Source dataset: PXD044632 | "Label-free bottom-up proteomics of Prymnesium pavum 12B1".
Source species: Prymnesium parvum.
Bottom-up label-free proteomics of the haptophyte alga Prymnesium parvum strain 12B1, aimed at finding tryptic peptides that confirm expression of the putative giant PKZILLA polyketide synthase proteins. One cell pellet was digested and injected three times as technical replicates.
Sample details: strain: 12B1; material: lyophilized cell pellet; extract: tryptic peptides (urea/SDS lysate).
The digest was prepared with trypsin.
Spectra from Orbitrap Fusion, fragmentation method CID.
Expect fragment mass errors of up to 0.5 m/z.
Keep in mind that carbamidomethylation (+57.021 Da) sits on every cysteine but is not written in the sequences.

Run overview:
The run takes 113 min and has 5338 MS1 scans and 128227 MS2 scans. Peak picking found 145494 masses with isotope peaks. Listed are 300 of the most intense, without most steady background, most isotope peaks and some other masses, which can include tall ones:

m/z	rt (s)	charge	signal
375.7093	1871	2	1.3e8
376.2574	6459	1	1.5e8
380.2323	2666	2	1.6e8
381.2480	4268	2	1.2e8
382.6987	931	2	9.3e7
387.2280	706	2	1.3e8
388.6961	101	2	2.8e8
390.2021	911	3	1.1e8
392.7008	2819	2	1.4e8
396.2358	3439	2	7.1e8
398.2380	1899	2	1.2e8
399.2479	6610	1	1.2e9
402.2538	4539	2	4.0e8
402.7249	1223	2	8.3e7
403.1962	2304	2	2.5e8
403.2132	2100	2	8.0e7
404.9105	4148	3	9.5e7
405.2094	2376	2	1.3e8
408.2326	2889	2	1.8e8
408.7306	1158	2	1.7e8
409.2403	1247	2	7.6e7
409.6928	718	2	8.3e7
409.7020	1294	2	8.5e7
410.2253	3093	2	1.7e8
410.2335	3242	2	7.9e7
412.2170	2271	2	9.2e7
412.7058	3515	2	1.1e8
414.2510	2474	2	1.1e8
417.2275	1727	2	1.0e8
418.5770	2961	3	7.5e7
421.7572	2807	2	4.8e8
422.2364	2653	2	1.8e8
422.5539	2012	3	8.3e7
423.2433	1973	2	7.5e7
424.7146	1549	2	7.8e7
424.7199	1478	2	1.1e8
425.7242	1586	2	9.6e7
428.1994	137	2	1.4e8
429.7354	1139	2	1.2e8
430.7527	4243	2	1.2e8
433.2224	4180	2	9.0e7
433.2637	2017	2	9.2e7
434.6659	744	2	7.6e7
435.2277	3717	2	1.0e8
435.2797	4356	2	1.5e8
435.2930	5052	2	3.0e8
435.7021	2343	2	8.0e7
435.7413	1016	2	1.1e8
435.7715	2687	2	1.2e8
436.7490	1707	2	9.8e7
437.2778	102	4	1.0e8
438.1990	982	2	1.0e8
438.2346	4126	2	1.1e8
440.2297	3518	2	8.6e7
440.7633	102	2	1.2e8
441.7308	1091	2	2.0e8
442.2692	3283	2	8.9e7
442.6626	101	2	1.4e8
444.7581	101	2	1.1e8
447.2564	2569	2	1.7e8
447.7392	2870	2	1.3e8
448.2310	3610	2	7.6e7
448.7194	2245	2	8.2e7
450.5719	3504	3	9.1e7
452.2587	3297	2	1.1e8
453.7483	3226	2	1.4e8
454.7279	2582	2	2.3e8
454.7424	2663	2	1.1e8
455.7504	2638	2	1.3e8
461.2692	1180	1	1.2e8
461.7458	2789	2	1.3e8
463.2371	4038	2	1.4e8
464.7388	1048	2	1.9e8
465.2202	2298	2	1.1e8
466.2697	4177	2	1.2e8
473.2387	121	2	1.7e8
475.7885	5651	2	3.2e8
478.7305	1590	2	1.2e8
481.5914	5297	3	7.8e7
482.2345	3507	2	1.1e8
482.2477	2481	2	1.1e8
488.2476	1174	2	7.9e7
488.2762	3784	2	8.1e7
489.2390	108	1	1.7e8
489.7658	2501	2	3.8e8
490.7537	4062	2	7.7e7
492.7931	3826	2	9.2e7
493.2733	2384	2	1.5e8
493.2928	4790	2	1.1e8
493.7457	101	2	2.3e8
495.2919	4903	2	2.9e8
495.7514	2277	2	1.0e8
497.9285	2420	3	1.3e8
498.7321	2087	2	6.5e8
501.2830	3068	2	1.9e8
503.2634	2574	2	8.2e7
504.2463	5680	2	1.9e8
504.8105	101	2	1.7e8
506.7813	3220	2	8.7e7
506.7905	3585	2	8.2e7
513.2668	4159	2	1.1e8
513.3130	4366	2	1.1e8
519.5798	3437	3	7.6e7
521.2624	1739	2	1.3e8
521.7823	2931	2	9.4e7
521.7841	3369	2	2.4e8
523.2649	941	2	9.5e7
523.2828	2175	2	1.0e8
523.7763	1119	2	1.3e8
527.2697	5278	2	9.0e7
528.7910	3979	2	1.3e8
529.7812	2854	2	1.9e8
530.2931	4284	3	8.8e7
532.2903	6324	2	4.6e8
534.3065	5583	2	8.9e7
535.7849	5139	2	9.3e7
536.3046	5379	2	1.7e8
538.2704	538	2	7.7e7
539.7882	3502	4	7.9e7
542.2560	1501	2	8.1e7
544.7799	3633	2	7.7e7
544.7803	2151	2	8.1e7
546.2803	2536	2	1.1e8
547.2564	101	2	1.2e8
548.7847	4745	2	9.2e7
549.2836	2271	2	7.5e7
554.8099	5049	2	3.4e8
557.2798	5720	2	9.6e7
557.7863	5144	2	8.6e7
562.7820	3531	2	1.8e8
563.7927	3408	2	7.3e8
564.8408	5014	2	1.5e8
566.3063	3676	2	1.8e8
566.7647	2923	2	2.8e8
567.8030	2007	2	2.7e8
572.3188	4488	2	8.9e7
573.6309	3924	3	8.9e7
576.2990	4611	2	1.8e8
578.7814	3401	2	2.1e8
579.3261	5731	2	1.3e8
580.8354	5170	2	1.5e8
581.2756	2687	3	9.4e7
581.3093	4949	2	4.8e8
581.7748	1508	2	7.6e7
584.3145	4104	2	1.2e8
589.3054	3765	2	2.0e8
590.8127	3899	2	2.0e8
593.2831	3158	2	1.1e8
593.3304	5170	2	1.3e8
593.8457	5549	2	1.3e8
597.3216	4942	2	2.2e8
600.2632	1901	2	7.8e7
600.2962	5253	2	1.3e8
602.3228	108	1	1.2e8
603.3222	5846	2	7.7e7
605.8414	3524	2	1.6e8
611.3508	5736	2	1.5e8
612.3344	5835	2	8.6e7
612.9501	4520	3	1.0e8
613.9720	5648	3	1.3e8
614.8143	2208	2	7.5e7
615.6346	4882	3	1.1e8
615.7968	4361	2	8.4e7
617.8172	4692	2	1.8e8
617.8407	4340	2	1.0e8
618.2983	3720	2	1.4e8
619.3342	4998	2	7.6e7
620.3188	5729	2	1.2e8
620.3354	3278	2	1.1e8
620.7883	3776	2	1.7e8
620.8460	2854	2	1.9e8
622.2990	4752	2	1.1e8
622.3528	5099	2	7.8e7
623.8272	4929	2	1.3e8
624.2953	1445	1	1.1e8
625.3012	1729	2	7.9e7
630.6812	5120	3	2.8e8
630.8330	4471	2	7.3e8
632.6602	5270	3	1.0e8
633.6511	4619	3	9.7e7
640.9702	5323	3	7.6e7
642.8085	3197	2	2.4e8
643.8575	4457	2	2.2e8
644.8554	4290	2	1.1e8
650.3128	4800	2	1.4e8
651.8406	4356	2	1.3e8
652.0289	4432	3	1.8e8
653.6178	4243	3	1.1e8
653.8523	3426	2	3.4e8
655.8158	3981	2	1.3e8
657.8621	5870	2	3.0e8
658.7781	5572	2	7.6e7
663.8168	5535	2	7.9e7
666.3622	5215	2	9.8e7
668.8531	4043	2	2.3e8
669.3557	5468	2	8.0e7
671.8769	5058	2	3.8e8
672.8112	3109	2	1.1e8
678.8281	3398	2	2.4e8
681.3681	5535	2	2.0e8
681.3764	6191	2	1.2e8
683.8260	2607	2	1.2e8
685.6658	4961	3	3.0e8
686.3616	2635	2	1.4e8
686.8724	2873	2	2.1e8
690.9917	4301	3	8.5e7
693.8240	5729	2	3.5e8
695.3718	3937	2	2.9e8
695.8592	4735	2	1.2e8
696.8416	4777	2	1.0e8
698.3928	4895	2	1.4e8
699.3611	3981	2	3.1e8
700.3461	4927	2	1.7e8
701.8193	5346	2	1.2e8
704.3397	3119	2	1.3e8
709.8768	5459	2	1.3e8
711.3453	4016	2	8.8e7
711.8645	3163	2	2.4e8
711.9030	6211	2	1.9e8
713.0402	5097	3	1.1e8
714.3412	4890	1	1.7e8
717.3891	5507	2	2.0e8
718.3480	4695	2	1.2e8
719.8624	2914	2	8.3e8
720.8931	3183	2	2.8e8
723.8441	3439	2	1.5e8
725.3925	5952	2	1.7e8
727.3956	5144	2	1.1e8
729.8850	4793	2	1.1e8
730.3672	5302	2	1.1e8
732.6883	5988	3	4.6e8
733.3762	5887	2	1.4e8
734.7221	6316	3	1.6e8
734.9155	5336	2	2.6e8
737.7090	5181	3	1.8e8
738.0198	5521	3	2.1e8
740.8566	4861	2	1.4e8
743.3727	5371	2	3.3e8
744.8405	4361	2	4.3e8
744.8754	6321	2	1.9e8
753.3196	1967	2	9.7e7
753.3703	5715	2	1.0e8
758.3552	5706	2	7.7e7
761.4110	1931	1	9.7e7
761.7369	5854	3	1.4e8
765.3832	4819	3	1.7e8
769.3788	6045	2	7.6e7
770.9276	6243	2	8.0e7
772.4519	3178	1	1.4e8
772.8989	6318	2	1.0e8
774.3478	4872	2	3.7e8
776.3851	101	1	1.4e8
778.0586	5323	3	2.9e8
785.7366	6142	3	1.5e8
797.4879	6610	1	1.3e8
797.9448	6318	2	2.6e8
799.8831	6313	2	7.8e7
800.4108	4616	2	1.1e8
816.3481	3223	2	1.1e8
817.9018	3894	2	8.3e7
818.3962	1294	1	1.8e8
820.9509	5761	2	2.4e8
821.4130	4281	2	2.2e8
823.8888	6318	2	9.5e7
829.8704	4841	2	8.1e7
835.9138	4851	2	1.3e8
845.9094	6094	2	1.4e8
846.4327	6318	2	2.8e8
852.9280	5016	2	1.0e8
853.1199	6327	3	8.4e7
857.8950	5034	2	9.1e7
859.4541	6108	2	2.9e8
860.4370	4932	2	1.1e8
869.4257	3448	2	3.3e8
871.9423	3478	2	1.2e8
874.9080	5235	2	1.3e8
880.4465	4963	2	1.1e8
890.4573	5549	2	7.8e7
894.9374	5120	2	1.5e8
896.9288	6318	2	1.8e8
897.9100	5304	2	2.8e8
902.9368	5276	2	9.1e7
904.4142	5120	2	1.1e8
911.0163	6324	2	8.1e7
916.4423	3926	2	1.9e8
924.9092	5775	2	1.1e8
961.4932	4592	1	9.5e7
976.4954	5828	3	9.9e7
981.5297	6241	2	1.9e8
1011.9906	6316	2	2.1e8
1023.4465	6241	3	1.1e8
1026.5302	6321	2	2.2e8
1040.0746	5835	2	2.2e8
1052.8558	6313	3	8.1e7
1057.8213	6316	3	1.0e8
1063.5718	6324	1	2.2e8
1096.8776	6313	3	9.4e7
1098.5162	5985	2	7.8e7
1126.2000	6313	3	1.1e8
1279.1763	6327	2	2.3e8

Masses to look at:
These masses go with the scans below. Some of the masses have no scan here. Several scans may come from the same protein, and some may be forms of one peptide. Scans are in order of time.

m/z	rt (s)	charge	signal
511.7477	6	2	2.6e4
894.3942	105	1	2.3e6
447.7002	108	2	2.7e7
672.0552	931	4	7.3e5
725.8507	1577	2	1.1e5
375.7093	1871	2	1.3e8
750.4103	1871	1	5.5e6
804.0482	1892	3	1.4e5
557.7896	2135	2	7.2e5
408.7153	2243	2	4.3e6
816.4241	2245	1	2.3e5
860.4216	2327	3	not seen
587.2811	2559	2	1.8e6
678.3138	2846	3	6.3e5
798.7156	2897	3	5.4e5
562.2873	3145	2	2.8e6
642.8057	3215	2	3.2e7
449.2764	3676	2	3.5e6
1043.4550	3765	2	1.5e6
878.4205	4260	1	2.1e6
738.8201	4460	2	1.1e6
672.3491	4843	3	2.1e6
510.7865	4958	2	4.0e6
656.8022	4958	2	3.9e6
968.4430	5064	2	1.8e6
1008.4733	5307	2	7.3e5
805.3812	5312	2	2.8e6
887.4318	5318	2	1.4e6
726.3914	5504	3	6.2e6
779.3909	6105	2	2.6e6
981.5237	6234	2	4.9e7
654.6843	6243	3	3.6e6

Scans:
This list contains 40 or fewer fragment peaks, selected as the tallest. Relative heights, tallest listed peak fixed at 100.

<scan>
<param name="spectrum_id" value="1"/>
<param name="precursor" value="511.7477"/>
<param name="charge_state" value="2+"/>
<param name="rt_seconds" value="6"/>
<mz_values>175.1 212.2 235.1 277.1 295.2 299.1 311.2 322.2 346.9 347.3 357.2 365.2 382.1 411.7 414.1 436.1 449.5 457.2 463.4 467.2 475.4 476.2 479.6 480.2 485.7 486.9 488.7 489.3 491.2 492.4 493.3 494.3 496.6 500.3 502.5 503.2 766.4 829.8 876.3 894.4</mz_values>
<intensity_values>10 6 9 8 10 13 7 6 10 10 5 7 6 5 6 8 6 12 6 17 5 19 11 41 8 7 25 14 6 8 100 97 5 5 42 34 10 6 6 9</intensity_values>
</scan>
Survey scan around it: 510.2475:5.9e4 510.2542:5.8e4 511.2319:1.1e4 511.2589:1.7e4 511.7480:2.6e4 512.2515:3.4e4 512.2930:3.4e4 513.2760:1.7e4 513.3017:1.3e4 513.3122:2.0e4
Candidates, best first:
1. KQNMSSAEK (98%)
From: Uncharacterized protein (AB1Y20_022173, A0AB34JIK0)
Fragment annotation: 346.9 y3; 766.4 y7; 894.4 y8; 295.2 b5++

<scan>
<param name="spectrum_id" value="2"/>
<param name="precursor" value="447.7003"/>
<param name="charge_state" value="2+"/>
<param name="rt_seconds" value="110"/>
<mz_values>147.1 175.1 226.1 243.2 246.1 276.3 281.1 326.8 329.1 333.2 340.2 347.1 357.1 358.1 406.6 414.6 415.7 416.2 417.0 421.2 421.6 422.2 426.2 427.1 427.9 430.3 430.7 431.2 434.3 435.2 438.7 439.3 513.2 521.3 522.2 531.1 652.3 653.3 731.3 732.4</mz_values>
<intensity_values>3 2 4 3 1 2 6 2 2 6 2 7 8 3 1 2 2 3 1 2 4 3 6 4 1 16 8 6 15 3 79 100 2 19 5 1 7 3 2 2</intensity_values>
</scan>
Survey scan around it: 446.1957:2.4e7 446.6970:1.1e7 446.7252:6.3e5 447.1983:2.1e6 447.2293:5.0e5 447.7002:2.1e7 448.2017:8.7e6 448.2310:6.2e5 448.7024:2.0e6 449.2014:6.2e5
Candidates, best first:
1. QNMSSAEK (99%)
From: Uncharacterized protein (AB1Y20_022173, A0AB34JIK0)
Fragment annotation: 147.1 y1; 276.3 y2; 347.1 y3; 434.3 y4; 521.3 y5; 652.3 y6; 243.2 b2; 416.2 y4-H2O; 226.1 b2-NH3; 357.1 b3-NH3; 731.3 b7-NH3; 438.7 parent-H2O++; 358.1 b3-NH3 iso1; 435.2 y4 iso1; 522.2 y5 iso1; 653.3 y6 iso1

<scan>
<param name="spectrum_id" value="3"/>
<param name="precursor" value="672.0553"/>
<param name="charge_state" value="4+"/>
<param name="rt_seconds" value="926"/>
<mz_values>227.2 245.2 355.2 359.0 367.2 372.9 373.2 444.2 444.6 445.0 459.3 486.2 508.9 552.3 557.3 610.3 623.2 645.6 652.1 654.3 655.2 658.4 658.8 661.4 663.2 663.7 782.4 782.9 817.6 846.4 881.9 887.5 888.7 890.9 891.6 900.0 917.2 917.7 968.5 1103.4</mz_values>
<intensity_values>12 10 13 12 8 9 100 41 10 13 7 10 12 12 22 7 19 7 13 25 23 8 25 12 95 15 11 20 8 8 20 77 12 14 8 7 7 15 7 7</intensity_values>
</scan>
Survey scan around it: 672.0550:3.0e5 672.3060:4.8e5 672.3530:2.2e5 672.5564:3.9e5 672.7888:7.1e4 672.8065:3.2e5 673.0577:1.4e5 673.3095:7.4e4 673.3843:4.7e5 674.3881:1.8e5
Candidates, best first:
1. EASKPHTTAAQDDTESEPESDSKPK (90%)
From: Eukaryotic peptide chain release factor GTP-binding subunit (AB1Y20_011655, A0AB34IKF1)
Fragment annotation: 459.3 y4; 661.4 y6; 887.5 y8; 444.2 y8++; 508.9 y9++; 1103.4 y10; 552.3 y10++; 782.4 y14++; 846.4 y15++; 881.9 y16++; 917.7 y17++; 645.6 y18+++; 900.0 b17++; 227.2 y2-NH3; 355.2 y3-NH3; 658.4 y12-H2O++; 610.3 b12-H2O++; 890.9 b17-H2O++; 557.3 y5-NH3 or b16+++; 888.7 y8 iso1

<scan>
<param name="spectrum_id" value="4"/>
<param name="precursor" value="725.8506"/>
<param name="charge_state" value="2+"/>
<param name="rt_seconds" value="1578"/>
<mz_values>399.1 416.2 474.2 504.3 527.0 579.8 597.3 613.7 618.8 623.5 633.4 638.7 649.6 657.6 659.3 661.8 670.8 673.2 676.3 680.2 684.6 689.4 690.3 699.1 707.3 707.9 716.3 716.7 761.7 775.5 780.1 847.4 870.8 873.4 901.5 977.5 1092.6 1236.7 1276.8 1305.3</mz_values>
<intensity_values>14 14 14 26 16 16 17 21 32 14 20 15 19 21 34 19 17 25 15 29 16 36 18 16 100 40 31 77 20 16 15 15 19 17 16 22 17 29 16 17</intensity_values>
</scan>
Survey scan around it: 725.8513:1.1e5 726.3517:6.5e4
Candidates, best first:
1. LTGSDTDKETLDR (99%)
From: Non-structural maintenance of chromosomes element 1 homolog (AB1Y20_006402, A0AB34J281)
Fragment annotation: 504.3 y4; 633.4 y5; 977.5 y8; 1092.6 y9; 1236.7 y11; 618.8 y11++; 474.2 b5; 1276.8 b12; 716.7 parent-H2O++

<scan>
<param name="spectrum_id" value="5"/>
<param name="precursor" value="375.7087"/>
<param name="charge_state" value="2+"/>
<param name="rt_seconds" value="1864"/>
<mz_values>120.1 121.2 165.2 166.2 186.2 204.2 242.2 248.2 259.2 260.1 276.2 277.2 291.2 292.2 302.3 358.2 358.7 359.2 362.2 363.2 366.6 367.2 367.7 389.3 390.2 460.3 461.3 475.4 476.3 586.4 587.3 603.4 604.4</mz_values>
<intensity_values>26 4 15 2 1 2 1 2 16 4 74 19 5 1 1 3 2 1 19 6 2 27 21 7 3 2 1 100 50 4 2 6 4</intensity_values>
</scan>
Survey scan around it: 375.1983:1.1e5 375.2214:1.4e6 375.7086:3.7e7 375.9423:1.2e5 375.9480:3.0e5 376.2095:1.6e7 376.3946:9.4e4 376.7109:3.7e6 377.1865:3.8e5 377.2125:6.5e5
Candidates, best first:
1. FQLASGK (99%)
From: Uncharacterized protein (AB1Y20_022173, A0AB34JIK0)
Fragment annotation: 291.2 y3; 362.2 y4; 475.4 y5; 603.4 y6; 276.2 b2; 389.3 b3; 604.4 b6; 186.2 y2-H2O; 259.2 b2-NH3; 248.2 a2; 363.2 y4 iso1

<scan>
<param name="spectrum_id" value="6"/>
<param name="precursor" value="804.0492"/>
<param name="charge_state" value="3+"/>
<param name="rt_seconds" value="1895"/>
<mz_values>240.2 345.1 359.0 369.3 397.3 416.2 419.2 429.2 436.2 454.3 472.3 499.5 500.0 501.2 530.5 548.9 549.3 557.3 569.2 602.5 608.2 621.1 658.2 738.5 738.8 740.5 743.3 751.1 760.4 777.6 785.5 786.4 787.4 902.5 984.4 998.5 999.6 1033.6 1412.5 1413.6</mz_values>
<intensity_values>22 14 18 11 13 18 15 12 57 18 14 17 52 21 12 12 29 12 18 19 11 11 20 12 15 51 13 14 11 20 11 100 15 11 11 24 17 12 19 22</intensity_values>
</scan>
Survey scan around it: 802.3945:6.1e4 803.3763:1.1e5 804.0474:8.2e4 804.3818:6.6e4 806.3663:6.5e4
Candidates, best first:
1. GQQSQQQAQQQGDPPPM[Oxidation]TAIQK (60%)
2. other (40%)
From: Eukaryotic peptide chain release factor GTP-binding subunit (AB1Y20_011655, A0AB34IKF1), if the peptide is right
Fragment annotation: 998.5 y9; 500.0 y9++; 785.5 b7; 984.4 b9; 621.1 b11++; 1412.5 b13; 786.4 y7-H2O; 787.4 y7-H2O iso1; 999.6 y9 iso1

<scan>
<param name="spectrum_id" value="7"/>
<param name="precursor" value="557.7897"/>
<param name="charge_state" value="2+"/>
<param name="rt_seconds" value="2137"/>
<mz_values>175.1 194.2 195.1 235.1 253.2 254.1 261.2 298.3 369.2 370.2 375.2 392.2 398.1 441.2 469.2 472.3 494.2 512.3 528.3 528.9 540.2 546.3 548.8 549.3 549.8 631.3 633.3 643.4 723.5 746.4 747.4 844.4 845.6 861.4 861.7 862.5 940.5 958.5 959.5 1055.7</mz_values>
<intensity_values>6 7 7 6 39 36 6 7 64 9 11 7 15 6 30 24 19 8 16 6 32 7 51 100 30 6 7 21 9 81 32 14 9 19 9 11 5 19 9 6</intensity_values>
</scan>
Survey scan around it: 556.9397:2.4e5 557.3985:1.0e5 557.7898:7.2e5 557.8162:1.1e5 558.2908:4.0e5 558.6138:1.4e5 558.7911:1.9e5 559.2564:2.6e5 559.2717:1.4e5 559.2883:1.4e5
Candidates, best first:
1. RPDLQLCGR (99%)
From: GS catalytic domain-containing protein (AB1Y20_008876, A0AB34ISR6)
Fragment annotation: 175.1 y1; 392.2 y3; 253.2 y4++; 633.3 y5; 746.4 y6; 861.4 y7; 958.5 y8; 369.2 b3; 723.5 b6; 375.2 y3-NH3; 844.4 y7-NH3; 549.3 parent-H2O++; 370.2 b3 iso1; 747.4 y6 iso1; 845.6 y7-NH3 iso1; 959.5 y8 iso1

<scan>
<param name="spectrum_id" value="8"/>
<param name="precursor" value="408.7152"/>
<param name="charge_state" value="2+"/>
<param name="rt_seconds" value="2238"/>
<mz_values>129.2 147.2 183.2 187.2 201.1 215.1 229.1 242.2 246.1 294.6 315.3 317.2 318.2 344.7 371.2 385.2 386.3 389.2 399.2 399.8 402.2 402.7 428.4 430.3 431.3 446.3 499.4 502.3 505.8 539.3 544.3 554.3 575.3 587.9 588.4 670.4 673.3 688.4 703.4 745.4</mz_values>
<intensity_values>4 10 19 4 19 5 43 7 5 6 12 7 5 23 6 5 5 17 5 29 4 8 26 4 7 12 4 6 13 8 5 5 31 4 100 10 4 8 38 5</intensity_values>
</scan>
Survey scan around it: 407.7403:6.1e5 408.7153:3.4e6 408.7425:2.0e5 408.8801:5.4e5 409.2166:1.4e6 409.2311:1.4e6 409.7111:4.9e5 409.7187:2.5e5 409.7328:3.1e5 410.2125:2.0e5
Candidates, best first:
1. AGIEMPAK (99%)
From: GS catalytic domain-containing protein (AB1Y20_008876, A0AB34ISR6)
Fragment annotation: 147.2 y1; 315.3 y3; 446.3 y4; 575.3 y5; 688.4 y6; 344.7 y6++; 745.4 y7; 242.2 b3; 371.2 b4; 502.3 b5; 670.4 b7; 201.1 y2-NH3; 399.8 parent-H2O++

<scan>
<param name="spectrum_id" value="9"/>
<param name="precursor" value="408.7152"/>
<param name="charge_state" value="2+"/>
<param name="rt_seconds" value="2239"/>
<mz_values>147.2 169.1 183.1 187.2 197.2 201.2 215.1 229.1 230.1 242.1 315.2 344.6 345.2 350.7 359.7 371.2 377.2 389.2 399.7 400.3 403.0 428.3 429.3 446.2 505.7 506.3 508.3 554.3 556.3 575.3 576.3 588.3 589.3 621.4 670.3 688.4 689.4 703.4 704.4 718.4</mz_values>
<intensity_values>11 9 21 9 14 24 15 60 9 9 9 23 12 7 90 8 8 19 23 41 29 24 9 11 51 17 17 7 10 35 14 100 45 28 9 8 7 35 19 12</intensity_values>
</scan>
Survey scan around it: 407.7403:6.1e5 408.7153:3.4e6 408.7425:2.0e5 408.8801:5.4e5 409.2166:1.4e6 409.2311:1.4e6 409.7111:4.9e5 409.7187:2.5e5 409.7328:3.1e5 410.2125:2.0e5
Same precursor as scan 8 and at about the same time. Recurring here: scan 8's b4, b7, y1, y3, y4, y5, y6 and y6++.
Candidates, best first:
1. AGIEMPAK (99%)
From: GS catalytic domain-containing protein (AB1Y20_008876, A0AB34ISR6)
Fragment annotation: 147.2 y1; 315.2 y3; 446.2 y4; 575.3 y5; 688.4 y6; 344.6 y6++; 242.1 b3; 371.2 b4; 670.3 b7; 201.2 y2-NH3; 399.7 parent-H2O++; 576.3 y5 iso1

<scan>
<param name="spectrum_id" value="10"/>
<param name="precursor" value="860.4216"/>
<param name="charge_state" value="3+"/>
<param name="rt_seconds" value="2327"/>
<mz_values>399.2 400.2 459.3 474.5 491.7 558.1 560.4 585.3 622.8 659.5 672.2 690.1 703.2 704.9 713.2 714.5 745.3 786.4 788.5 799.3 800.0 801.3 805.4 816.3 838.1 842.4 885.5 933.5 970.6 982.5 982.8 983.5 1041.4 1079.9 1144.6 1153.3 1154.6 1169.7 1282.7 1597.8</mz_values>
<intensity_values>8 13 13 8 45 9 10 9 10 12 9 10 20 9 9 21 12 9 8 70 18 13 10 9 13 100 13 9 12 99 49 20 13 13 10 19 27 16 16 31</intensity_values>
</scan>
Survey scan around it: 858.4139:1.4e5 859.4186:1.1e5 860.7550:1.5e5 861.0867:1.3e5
Candidates, best first:
1. GKGQQSQQQAQQQGDPPPMTAIQK (99%)
From: Eukaryotic peptide chain release factor GTP-binding subunit (AB1Y20_011655, A0AB34IKF1)
Fragment annotation: 459.3 y4; 560.4 y5; 788.5 y7; 885.5 y8; 982.5 y9; 491.7 y9++; 1154.6 y11; 1282.7 y12; 805.4 y15++; 933.5 y17++; 714.5 b7; 842.4 b8; 970.6 b9; 1169.7 b11; 585.3 b11++; 713.2 b13++; 1597.8 b15; 799.3 b15++; 1153.3 b22++; 1041.4 y19++ or b10

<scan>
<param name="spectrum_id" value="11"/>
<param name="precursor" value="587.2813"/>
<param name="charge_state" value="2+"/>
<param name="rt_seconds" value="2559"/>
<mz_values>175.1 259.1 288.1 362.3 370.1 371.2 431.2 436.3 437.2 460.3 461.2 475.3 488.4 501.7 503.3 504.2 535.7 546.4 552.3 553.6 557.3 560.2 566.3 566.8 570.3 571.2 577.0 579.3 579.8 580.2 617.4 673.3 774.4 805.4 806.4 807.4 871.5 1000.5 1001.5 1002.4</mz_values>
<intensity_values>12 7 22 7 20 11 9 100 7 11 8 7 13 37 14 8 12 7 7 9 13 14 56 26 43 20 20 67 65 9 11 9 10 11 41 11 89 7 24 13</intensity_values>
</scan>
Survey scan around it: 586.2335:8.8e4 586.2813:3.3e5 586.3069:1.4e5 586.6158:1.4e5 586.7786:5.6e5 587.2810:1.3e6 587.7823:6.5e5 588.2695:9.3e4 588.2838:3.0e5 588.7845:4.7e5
Candidates, best first: not identified

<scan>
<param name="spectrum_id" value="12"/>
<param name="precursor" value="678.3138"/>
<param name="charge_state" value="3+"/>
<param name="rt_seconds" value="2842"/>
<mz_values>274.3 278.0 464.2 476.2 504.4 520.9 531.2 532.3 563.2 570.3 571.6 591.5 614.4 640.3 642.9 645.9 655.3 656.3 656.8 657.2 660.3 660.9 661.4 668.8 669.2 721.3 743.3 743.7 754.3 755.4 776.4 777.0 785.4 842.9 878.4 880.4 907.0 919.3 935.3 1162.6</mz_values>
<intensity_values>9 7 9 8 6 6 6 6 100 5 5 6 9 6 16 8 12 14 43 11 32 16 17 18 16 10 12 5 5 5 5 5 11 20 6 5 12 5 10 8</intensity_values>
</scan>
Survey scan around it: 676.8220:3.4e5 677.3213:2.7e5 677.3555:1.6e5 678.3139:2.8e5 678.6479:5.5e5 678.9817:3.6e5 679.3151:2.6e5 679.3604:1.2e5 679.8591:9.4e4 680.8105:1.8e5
Candidates, best first:
1. YGGADQEPACIKPGEGEVR (99%)
From: Uncharacterized protein (AB1Y20_014704, A0AB34IE83)
Fragment annotation: 274.3 y2; 743.3 y7; 656.8 y12++; 785.4 y14++; 842.9 y15++; 878.4 y16++; 907.0 y17++; 935.3 y18++; 278.0 b3; 464.2 b5; 721.3 b7; 1162.6 b11; 645.9 b12++; 880.4 b17++; 776.4 y14-H2O++

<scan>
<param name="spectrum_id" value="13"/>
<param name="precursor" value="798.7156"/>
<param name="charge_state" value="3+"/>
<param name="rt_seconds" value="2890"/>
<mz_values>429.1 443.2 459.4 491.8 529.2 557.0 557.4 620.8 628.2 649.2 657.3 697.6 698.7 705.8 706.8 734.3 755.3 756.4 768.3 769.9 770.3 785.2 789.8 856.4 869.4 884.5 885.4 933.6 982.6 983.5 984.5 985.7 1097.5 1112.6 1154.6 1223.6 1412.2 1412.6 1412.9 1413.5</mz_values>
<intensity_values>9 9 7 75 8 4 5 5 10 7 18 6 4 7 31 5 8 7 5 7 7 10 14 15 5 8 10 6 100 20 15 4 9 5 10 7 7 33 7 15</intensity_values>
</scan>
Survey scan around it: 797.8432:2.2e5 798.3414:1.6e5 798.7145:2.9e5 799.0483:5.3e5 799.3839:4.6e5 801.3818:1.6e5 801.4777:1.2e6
Against scan 10, this peptide measures about 185.12 Da lighter. Shared peaks include that scan's y4, y8, y9, y9++, y11 and y17++. Moved by the same mass, divided by the ion's charge: that scan's b7 to 529.2 (b5 here), b8 to 657.3 (b6 here), b9 to 785.2 (b7 here), b13++ to 620.8 (b11++ here), b15 to 1412.6 (b13 here).
Candidates, best first:
1. GQQSQQQAQQQGDPPPMTAIQK (99%)
From: Eukaryotic peptide chain release factor GTP-binding subunit (AB1Y20_011655, A0AB34IKF1)
Fragment annotation: 459.4 y4; 885.4 y8; 443.2 y8++; 982.6 y9; 491.8 y9++; 1097.5 y10; 1154.6 y11; 705.8 y13++; 769.9 y14++; 869.4 y16++; 933.6 y17++; 529.2 b5; 657.3 b6; 785.2 b7; 856.4 b8; 1112.6 b10; 620.8 b11++; 649.2 b12++; 1412.6 b13; 706.8 b13++; 755.3 b14++; 768.3 b7-NH3; 1223.6 b11-NH3; 983.5 y9 iso1

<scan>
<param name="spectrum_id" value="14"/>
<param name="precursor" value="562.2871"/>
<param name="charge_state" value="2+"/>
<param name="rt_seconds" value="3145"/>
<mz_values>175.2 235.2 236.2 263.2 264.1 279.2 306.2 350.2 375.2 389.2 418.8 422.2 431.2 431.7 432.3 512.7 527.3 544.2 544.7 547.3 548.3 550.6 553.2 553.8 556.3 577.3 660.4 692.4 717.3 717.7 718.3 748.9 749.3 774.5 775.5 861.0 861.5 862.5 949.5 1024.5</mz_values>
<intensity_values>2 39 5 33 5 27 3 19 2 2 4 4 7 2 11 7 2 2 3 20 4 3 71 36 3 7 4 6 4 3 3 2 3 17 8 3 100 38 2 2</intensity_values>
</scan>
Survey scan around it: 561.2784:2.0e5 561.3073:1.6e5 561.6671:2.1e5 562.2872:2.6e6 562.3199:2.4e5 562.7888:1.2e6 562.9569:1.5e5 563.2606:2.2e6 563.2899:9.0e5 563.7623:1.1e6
Candidates, best first:
1. VYSGGLDGSIR (99%)
From: Uncharacterized protein (AB1Y20_012705, A0AB34IJG7)
Fragment annotation: 175.2 y1; 375.2 y3; 432.3 y4; 547.3 y5; 660.4 y6; 774.5 y8; 861.5 y9; 431.2 y9++; 1024.5 y10; 512.7 y10++; 263.2 b2; 350.2 b3; 577.3 b6; 692.4 b7; 749.3 b8; 949.5 b10; 389.2 b4-H2O; 235.2 a2; 553.2 parent-H2O++; 548.3 y5 iso1; 775.5 y8 iso1; 862.5 y9 iso1

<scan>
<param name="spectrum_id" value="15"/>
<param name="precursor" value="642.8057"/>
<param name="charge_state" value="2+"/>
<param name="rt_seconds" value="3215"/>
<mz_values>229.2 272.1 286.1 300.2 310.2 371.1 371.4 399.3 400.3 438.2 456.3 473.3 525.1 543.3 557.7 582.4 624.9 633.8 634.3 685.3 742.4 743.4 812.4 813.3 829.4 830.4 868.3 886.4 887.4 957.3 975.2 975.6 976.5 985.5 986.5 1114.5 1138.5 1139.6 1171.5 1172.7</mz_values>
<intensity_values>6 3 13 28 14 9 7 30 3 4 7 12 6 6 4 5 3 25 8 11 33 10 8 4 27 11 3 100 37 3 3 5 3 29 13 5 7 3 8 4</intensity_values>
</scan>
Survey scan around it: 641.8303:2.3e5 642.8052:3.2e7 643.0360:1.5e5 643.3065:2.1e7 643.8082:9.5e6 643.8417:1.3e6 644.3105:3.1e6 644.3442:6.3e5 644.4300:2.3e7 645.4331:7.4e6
Candidates, best first:
1. IGEVGSGPDYYK (99%)
From: Uncharacterized protein (AB1Y20_022173, A0AB34JIK0)
Fragment annotation: 310.2 y2; 473.3 y3; 685.3 y5; 742.4 y6; 829.4 y7; 886.4 y8; 985.5 y9; 1114.5 y10; 557.7 y10++; 1171.5 y11; 300.2 b3; 399.3 b4; 543.3 b6; 812.4 b9; 975.6 b10; 1138.5 b11; 868.3 y8-H2O; 438.2 b5-H2O; 582.4 b7-H2O; 957.3 b10-H2O; 272.1 a3; 633.8 parent-H2O++; 400.3 b4 iso1; 743.4 y6 iso1; 813.3 b9 iso1; 830.4 y7 iso1; 887.4 y8 iso1; 976.5 b10 iso1; 986.5 y9 iso1; 1139.6 b11 iso1

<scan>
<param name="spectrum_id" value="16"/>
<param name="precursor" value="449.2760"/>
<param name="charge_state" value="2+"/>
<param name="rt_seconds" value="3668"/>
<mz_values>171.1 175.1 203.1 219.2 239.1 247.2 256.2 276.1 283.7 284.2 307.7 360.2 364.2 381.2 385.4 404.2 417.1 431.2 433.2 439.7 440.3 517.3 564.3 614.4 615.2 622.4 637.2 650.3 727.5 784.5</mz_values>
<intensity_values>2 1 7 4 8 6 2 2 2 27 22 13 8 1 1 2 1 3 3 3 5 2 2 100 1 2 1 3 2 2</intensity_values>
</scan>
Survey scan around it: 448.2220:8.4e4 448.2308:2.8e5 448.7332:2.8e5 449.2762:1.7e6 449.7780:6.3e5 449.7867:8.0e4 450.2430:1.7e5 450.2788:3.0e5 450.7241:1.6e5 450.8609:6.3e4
Candidates, best first:
1. LGIPLQTR (99%)
From: GS catalytic domain-containing protein (AB1Y20_008876, A0AB34ISR6)
Fragment annotation: 175.1 y1; 276.1 y2; 404.2 y3; 614.4 y5; 307.7 y5++; 364.2 y6++; 284.2 b3; 381.2 b4; 622.4 b6; 256.2 a3; 440.3 parent-H2O++

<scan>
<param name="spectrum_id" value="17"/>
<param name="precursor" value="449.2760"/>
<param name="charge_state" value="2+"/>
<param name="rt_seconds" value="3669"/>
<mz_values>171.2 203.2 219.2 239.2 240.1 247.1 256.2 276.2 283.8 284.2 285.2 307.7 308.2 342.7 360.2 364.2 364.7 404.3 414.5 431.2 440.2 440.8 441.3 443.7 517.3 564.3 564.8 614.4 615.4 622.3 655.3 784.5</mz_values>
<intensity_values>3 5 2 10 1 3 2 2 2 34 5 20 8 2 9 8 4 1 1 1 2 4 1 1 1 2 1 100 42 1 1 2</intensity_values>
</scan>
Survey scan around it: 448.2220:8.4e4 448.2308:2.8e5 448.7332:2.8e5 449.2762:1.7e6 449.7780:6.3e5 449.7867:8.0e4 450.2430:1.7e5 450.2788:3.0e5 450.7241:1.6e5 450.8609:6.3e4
The same precursor as scan 16 and at about the same time. The peaks in common include scan 16's b3, y2, y3, y5 and y5++.
Candidates, best first:
1. LGIPLQTR (99%)
From: GS catalytic domain-containing protein (AB1Y20_008876, A0AB34ISR6)
Fragment annotation: 276.2 y2; 404.3 y3; 614.4 y5; 307.7 y5++; 171.2 b2; 284.2 b3; 256.2 a3; 440.2 parent-H2O++; 615.4 y5 iso1

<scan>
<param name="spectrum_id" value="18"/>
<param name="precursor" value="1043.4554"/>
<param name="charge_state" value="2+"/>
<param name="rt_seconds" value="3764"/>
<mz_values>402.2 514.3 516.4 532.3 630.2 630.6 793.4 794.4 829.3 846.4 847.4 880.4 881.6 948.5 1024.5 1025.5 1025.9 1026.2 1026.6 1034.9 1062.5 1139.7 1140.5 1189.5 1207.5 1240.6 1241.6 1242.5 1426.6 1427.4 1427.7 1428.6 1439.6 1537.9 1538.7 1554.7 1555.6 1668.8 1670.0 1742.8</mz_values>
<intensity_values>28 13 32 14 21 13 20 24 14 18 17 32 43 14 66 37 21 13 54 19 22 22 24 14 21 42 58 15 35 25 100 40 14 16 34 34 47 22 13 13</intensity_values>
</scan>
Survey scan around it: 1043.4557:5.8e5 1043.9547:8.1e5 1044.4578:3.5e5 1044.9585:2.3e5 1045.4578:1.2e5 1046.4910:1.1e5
Candidates, best first:
1. GETMIQGETDGSSYNNGGLR (99%)
From: GS catalytic domain-containing protein (AB1Y20_008876, A0AB34ISR6)
Fragment annotation: 402.2 y4; 516.4 y5; 630.2 y6; 793.4 y7; 880.4 y8; 1024.5 y10; 1139.7 y11; 1240.6 y12; 1426.6 y14; 1554.7 y15; 532.3 b5; 846.4 b8; 1062.5 b10; 514.3 b5-H2O; 829.3 b8-NH3; 1189.5 b12-NH3; 1439.6 b14-NH3; 1025.5 y10 iso1

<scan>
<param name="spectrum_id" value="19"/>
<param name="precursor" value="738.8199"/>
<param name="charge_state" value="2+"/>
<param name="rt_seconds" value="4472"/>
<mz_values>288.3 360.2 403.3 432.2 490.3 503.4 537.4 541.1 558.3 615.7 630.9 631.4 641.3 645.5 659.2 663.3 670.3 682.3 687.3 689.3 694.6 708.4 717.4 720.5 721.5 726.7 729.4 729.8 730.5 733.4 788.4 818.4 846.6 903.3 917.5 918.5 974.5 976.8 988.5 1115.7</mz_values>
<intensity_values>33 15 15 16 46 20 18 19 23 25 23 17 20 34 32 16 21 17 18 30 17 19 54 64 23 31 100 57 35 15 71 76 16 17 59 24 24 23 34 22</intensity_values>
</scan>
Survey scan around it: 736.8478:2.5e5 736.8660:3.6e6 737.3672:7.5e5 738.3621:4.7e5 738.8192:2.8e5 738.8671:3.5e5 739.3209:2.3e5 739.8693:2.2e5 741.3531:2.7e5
Candidates, best first:
1. MDDPTVEWAQER (99%)
From: Eukaryotic peptide chain release factor GTP-binding subunit (AB1Y20_011655, A0AB34IKF1)
Fragment annotation: 432.2 y3; 503.4 y4; 689.3 y5; 818.4 y6; 917.5 y7; 1115.7 y9; 558.3 y9++; 659.2 b6; 788.4 b7; 974.5 b8; 641.3 b6-H2O; 729.4 parent-H2O++; 918.5 y7 iso1

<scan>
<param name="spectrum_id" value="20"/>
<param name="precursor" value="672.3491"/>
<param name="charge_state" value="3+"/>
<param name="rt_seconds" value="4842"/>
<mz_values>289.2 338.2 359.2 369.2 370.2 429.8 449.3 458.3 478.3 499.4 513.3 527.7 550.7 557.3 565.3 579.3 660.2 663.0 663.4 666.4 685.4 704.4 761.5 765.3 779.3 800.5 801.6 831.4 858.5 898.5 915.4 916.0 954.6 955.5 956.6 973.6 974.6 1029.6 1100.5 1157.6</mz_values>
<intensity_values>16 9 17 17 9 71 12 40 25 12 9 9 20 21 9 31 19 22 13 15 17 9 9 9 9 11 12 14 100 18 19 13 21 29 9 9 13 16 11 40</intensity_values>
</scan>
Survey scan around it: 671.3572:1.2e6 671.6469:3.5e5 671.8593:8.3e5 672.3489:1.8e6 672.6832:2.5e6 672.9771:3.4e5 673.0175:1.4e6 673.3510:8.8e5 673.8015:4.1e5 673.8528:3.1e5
Candidates, best first:
1. LKDISDEDIQPGFVVSPR (99%)
From: Eukaryotic peptide chain release factor GTP-binding subunit (AB1Y20_011655, A0AB34IKF1)
Fragment annotation: 359.2 y3; 458.3 y4; 704.4 y6; 761.5 y7; 858.5 y8; 429.8 y8++; 550.7 y10++; 1029.6 b9; 1157.6 b10; 579.3 b10++; 779.3 b14++; 663.4 y12-H2O++; 557.3 y5 or b5; 666.4 parent-H2O+++

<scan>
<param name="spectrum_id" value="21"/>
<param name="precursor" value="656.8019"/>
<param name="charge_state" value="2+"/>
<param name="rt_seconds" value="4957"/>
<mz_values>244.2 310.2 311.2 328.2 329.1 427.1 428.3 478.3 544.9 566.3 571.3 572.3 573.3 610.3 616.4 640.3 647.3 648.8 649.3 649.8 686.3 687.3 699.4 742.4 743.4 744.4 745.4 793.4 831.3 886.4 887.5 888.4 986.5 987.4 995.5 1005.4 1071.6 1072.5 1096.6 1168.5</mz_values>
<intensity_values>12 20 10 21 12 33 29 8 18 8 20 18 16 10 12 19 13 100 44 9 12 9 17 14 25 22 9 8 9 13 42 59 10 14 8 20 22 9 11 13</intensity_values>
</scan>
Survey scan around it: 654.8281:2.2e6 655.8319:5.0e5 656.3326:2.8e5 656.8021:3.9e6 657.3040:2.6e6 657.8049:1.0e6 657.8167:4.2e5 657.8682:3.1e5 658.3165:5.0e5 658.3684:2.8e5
Candidates, best first:
1. [Formyl]-IGEVGSGPDYYK (40%)
2. other (60%)
From: Uncharacterized protein (AB1Y20_022173, A0AB34JIK0), if the peptide is right
Fragment annotation: 310.2 y2; 742.4 y6; 886.4 y8; 328.2 b3; 427.1 b4; 571.3 b6; 610.3 b7-H2O

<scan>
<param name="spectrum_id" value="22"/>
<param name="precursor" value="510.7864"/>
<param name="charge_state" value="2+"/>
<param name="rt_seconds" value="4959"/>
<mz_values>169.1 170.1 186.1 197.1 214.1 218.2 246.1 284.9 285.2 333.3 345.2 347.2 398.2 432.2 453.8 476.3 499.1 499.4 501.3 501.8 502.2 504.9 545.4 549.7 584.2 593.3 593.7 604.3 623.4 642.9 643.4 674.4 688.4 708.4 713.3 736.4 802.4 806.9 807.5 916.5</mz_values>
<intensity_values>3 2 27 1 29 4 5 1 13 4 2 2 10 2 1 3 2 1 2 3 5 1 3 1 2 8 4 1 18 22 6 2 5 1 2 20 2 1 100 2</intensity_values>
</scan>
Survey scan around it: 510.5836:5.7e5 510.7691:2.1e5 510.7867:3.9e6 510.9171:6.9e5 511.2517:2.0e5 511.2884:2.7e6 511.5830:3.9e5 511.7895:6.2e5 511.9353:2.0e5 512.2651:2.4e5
Candidates, best first:
1. NVALFESLK (99%)
From: GS catalytic domain-containing protein (AB1Y20_008876, A0AB34ISR6)
Fragment annotation: 347.2 y3; 476.3 y4; 623.4 y5; 736.4 y6; 807.5 y7; 214.1 b2; 285.2 b3; 398.2 b4; 545.4 b5; 674.4 b6; 197.1 b2-NH3; 186.1 a2; 501.8 parent-H2O++

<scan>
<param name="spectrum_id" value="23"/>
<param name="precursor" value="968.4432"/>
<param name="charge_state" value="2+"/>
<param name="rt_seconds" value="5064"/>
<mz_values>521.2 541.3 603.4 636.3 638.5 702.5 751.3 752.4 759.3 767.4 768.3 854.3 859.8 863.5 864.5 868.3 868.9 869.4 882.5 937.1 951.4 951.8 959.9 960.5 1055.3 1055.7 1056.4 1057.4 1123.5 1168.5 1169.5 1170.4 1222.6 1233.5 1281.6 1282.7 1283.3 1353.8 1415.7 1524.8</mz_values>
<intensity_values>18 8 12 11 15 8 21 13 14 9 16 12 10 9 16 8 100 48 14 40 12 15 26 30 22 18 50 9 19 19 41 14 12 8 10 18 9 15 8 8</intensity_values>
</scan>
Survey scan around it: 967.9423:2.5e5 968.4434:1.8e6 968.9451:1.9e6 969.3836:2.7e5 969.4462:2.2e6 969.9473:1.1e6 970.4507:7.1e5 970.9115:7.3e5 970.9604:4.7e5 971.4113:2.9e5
Candidates, best first:
1. LSPDGNALLSNSMDNTMR (90%)
From: Uncharacterized protein (AB1Y20_012705, A0AB34IJG7)
Fragment annotation: 521.2 y4; 636.3 y5; 767.4 y6; 854.3 y7; 1055.3 y9; 1168.5 y10; 1281.6 y11; 868.9 y16++; 768.3 b8; 1169.5 b12; 1415.7 b14; 751.3 b8-NH3; 863.5 b9-H2O; 864.5 b9-NH3; 1282.7 b13-H2O; 951.4 y8-NH3 or b10-NH3; 752.4 b8-NH3 iso1; 1170.4 b12 iso1

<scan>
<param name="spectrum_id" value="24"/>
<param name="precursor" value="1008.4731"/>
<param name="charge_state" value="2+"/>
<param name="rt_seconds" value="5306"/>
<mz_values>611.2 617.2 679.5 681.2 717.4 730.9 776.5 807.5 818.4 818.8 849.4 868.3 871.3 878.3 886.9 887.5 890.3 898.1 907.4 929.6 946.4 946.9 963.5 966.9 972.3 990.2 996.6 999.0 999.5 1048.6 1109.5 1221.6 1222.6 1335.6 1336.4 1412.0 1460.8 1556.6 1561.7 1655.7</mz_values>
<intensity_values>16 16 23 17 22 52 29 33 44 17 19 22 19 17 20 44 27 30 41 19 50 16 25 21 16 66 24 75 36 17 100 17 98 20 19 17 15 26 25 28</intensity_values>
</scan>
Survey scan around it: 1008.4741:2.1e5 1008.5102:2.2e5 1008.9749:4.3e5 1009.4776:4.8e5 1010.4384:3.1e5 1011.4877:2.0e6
Candidates, best first:
1. STFCGQILYQTEQVDAR (99%)
From: Eukaryotic peptide chain release factor GTP-binding subunit (AB1Y20_011655, A0AB34IKF1)
Fragment annotation: 717.4 y6; 818.4 y7; 946.4 y8; 1109.5 y9; 1222.6 y10; 1335.6 y11; 681.2 b6; 907.4 b8; 1556.6 b13; 1655.7 b14; 890.3 b8-NH3; 999.0 parent-H2O++; 1336.4 y11 iso1

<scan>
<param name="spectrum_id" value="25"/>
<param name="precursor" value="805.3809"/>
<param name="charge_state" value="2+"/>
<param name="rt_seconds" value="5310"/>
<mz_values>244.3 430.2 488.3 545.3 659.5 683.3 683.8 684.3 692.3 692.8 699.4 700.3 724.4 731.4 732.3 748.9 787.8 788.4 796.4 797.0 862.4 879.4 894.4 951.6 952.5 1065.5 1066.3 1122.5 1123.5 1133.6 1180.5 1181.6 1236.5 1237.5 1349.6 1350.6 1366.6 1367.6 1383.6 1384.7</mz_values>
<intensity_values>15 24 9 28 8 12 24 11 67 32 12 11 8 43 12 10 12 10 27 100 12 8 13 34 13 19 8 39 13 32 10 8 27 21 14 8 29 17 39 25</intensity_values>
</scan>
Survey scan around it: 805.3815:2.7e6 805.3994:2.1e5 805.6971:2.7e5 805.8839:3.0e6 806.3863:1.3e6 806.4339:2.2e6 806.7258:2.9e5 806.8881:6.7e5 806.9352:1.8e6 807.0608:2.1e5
Candidates, best first:
1. IIFNGNGYGEDWPK (99%)
From: GS catalytic domain-containing protein (AB1Y20_008876, A0AB34ISR6)
Fragment annotation: 244.3 y2; 430.2 y3; 731.4 y6; 894.4 y7; 951.6 y8; 1122.5 y10; 1236.5 y11; 1383.6 y12; 692.3 y12++; 748.9 y13++; 488.3 b4; 659.5 b6; 879.4 b8; 1180.5 b11; 1366.6 b12; 683.3 y12-H2O++; 699.4 b7-NH3; 862.4 b8-NH3; 1349.6 b12-NH3; 545.3 y4 or b5; 1065.5 y9 or b10; 796.4 parent-H2O++; 732.3 y6 iso1; 952.5 y8 iso1; 1123.5 y10 iso1; 1181.6 b11 iso1; 1237.5 y11 iso1; 1350.6 b12-NH3 iso1; 1367.6 b12 iso1; 1384.7 y12 iso1

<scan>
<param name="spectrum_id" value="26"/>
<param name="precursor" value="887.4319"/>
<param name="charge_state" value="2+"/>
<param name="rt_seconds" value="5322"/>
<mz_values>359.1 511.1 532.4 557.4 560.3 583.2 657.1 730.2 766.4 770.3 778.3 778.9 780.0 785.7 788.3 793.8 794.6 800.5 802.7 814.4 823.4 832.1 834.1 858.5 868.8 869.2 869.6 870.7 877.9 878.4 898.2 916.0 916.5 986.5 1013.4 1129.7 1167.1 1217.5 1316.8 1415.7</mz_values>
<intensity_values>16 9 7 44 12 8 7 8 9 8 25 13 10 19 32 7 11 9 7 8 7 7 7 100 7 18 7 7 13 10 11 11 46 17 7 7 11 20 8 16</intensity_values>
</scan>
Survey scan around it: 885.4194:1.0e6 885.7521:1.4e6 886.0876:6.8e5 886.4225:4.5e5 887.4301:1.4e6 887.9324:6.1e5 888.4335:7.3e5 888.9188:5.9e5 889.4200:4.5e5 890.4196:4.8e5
Compared with scan 20, this peptide measures about 241.18 Da lighter. Shared peaks include that scan's y3 and y8. Shifted by that mass: that scan's b9 to 788.3 (b7 here), b10 to 916.5 (b8 here).
Candidates, best first:
1. DISDEDIQPGFVVSPR (99%)
From: Eukaryotic peptide chain release factor GTP-binding subunit (AB1Y20_011655, A0AB34IKF1)
Fragment annotation: 359.1 y3; 557.4 y5; 858.5 y8; 986.5 y9; 560.3 b5; 788.3 b7; 916.5 b8; 1013.4 b9; 1217.5 b11; 1316.8 b12; 1415.7 b13; 657.1 b6-H2O; 770.3 b7-H2O; 532.4 a5; 878.4 parent-H2O++

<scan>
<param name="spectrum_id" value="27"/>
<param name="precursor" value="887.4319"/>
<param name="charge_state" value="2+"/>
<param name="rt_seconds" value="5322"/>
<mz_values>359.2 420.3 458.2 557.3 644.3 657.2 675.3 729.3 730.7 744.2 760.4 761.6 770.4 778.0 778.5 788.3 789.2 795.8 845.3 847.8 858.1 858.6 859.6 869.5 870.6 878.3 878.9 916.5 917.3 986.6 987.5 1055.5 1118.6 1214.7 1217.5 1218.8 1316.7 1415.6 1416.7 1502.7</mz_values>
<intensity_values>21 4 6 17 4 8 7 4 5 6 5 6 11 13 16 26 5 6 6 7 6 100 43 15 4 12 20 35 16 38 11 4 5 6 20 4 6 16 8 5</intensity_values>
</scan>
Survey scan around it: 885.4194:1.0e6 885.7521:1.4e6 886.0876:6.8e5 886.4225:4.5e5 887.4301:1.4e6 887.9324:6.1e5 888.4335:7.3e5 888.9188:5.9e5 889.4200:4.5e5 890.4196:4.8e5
The same precursor as scan 26 and at about the same time. The peaks in common include scan 26's b8, b11, b12, b13, y3, y5, y8 and y9.
Candidates, best first:
1. DISDEDIQPGFVVSPR (99%)
From: Eukaryotic peptide chain release factor GTP-binding subunit (AB1Y20_011655, A0AB34IKF1)
Fragment annotation: 359.2 y3; 458.2 y4; 557.3 y5; 761.6 y7; 858.6 y8; 986.6 y9; 1214.7 y11; 675.3 b6; 788.3 b7; 916.5 b8; 1217.5 b11; 1316.7 b12; 1415.6 b13; 1502.7 b14; 657.2 b6-H2O; 770.4 b7-H2O; 760.4 a7; 878.3 parent-H2O++; 789.2 b7 iso1; 859.6 y8 iso1; 917.3 b8 iso1; 987.5 y9 iso1; 1416.7 b13 iso1

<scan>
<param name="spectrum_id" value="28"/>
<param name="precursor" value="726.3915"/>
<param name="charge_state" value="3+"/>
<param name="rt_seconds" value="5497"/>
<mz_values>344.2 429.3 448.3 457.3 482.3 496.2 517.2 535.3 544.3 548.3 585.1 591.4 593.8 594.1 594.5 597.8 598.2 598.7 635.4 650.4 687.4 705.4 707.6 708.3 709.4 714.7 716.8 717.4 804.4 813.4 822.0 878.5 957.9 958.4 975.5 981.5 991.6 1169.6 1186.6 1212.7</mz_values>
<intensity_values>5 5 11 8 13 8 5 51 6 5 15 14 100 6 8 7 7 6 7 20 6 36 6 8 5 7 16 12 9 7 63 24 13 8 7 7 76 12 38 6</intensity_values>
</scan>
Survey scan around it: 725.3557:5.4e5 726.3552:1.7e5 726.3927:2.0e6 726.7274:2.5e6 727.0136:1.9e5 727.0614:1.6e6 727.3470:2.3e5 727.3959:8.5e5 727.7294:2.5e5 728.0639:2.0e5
Candidates, best first:
1. SKYGVPVFLPNGNVNPAYLK (90%)
From: Uncharacterized protein (AB1Y20_022173, A0AB34JIK0)
Fragment annotation: 591.4 y5; 705.4 y6; 804.4 y7; 975.5 y9; 1186.6 y11; 593.8 y11++; 650.4 y12++; 822.0 y15++; 981.5 y18++; 535.3 b5; 878.5 b8; 991.6 b9; 496.2 b9++; 1169.6 y11-NH3; 517.2 b5-H2O

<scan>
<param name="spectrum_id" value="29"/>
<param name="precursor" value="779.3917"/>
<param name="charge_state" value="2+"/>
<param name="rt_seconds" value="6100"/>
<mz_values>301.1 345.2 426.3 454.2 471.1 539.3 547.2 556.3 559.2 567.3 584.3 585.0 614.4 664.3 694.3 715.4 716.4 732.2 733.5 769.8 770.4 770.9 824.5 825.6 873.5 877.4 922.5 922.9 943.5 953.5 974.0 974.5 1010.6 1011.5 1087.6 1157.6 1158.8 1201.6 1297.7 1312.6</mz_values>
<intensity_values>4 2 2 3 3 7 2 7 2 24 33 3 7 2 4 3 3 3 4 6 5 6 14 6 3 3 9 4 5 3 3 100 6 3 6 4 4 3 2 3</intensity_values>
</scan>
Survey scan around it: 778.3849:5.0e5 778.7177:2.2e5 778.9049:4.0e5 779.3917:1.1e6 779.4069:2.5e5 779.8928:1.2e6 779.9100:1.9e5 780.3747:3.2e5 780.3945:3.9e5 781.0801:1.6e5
Candidates, best first:
1. GLWNLPSCVDAVAR (99%)
From: GS catalytic domain-containing protein (AB1Y20_008876, A0AB34ISR6)
Fragment annotation: 345.2 y3; 877.4 y8; 974.5 y9; 1087.6 y10; 1201.6 y11; 694.3 y12++; 471.1 b4; 584.3 b5; 1312.6 b12; 454.2 b4-NH3; 567.3 b5-NH3; 664.3 b6-NH3; 1010.6 b9-NH3; 556.3 a5; 770.4 parent-H2O++; 1011.5 b9-NH3 iso1

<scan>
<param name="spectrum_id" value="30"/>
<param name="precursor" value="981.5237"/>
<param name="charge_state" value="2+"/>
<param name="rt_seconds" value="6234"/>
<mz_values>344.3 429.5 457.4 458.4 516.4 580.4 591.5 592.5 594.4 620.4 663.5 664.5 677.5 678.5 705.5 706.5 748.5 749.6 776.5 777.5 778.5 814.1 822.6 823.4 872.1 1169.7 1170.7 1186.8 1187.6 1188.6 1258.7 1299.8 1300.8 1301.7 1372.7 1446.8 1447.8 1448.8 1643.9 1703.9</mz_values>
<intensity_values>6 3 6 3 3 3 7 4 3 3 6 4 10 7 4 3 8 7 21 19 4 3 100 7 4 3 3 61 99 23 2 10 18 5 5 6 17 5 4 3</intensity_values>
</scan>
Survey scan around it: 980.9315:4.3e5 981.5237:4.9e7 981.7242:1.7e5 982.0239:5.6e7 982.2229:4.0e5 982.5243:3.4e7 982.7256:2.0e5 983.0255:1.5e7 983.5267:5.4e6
Compared with scan 28, this peptide measures about 215.12 Da lighter. Recurring here: that scan's y5, y6 and y11. Moved by the same mass: scan 28's b8 to 663.5 (b6 here), b9 to 776.5 (b7 here).
Candidates, best first:
1. YGVPVFLPNGNVNPAYLK (90%)
From: Uncharacterized protein (AB1Y20_022173, A0AB34JIK0)
Fragment annotation: 591.5 y5; 705.5 y6; 1186.8 y11; 1299.8 y12; 1446.8 y13; 516.4 b5; 663.5 b6; 776.5 b7; 1169.7 y11-NH3; 748.5 a7

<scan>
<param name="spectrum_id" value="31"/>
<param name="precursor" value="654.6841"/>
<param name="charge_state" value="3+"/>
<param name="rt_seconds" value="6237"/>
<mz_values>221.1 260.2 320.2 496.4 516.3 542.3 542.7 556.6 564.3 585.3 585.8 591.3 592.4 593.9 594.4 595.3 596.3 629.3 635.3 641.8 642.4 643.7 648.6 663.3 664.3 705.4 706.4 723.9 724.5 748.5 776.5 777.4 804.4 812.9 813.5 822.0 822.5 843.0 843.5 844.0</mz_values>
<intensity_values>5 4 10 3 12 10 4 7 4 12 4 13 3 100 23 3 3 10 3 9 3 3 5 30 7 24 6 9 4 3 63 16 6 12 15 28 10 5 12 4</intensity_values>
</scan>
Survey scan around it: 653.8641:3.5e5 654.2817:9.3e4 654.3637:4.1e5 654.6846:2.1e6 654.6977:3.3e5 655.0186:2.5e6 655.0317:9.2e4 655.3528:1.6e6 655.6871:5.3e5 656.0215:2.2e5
The same neutral mass as scan 30, at another charge and at about the same time. Recurring here: that scan's b5, b6, b7, y5 and y6.
Candidates, best first:
1. YGVPVFLPNGNVNPAYLK (99%)
From: Uncharacterized protein (AB1Y20_022173, A0AB34JIK0)
Fragment annotation: 260.2 y2; 591.3 y5; 705.4 y6; 804.4 y7; 593.9 y11++; 723.9 y13++; 822.0 y15++; 221.1 b2; 320.2 b3; 516.3 b5; 663.3 b6; 776.5 b7; 629.3 b12++; 843.0 b16-H2O++; 592.4 y5 iso1; 664.3 b6 iso1; 706.4 y6 iso1; 777.4 b7 iso1

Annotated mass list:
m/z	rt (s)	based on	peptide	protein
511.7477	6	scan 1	KQNMSSAEK	Uncharacterized protein (A0AB34JIK0)
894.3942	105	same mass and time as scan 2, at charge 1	QNMSSAEK	Uncharacterized protein (A0AB34JIK0)
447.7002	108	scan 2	QNMSSAEK	Uncharacterized protein (A0AB34JIK0)
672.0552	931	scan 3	EASKPHTTAAQDDTESEPESDSKPK	Eukaryotic peptide chain release factor GTP-binding subunit (A0AB34IKF1)
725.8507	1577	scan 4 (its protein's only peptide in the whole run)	LTGSDTDKETLDR	Non-structural maintenance of chromosomes element 1 homolog (A0AB34J281) (rests on one peptide)
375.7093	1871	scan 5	FQLASGK	Uncharacterized protein (A0AB34JIK0)
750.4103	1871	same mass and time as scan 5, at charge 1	FQLASGK	Uncharacterized protein (A0AB34JIK0)
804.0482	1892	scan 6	GQQSQQQAQQQGDPPPM[Oxidation]TAIQK (uncertain)	Eukaryotic peptide chain release factor GTP-binding subunit (A0AB34IKF1), if the peptide is right
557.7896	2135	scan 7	RPDLQLCGR	GS catalytic domain-containing protein (A0AB34ISR6)
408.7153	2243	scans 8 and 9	AGIEMPAK	GS catalytic domain-containing protein (A0AB34ISR6)
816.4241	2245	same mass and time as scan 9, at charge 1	AGIEMPAK	GS catalytic domain-containing protein (A0AB34ISR6)
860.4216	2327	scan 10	GKGQQSQQQAQQQGDPPPMTAIQK	Eukaryotic peptide chain release factor GTP-binding subunit (A0AB34IKF1)
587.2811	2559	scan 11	unlabelled	-
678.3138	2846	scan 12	YGGADQEPACIKPGEGEVR	Uncharacterized protein (A0AB34IE83)
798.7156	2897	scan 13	GQQSQQQAQQQGDPPPMTAIQK	Eukaryotic peptide chain release factor GTP-binding subunit (A0AB34IKF1)
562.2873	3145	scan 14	VYSGGLDGSIR	Uncharacterized protein (A0AB34IJG7)
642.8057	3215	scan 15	IGEVGSGPDYYK	Uncharacterized protein (A0AB34JIK0)
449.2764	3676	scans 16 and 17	LGIPLQTR	GS catalytic domain-containing protein (A0AB34ISR6)
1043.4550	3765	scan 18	GETMIQGETDGSSYNNGGLR	GS catalytic domain-containing protein (A0AB34ISR6)
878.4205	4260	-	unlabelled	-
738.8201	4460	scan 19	MDDPTVEWAQER	Eukaryotic peptide chain release factor GTP-binding subunit (A0AB34IKF1)
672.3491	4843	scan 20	LKDISDEDIQPGFVVSPR	Eukaryotic peptide chain release factor GTP-binding subunit (A0AB34IKF1)
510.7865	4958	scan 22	NVALFESLK	GS catalytic domain-containing protein (A0AB34ISR6)
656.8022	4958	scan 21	[Formyl]-IGEVGSGPDYYK (only a guess)	Uncharacterized protein (A0AB34JIK0), if the peptide is right
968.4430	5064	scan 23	LSPDGNALLSNSMDNTMR	Uncharacterized protein (A0AB34IJG7)
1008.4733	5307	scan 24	STFCGQILYQTEQVDAR	Eukaryotic peptide chain release factor GTP-binding subunit (A0AB34IKF1)
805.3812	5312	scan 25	IIFNGNGYGEDWPK	GS catalytic domain-containing protein (A0AB34ISR6)
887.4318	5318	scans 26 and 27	DISDEDIQPGFVVSPR	Eukaryotic peptide chain release factor GTP-binding subunit (A0AB34IKF1)
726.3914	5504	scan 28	SKYGVPVFLPNGNVNPAYLK	Uncharacterized protein (A0AB34JIK0)
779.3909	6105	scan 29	GLWNLPSCVDAVAR	GS catalytic domain-containing protein (A0AB34ISR6)
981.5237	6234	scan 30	YGVPVFLPNGNVNPAYLK	Uncharacterized protein (A0AB34JIK0)
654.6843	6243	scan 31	YGVPVFLPNGNVNPAYLK	Uncharacterized protein (A0AB34JIK0)

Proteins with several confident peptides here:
- Scans 1, 2, 5, 15, 28, 30 and 31: 6 peptides of Uncharacterized protein (AB1Y20_022173, A0AB34JIK0). These scans cover residues 123-149, 160-168 and 189-200 of its 203 residues. Scan 21 may belong here too.
- Scans 3, 10, 13, 19, 20, 24, 26 and 27: 7 peptides of Eukaryotic peptide chain release factor GTP-binding subunit (AB1Y20_011655, A0AB34IKF1). These scans cover residues 163-186, 323-347, 372-388, 506-517 and 651-668 of its 791 residues. Scan 6 may belong here too.
- Scans 7, 8, 9, 16, 17, 18, 22, 25 and 29: 7 peptides of GS catalytic domain-containing protein (AB1Y20_008876, A0AB34ISR6). These scans cover residues 140-159, 249-257, 296-303, 545-558, 564-577, 583-591 and 644-651 of its 750 residues.
- Scans 14 and 23: 2 peptides of Uncharacterized protein (AB1Y20_012705, A0AB34IJG7). These scans cover residues 202-212 and 238-255 of its 353 residues.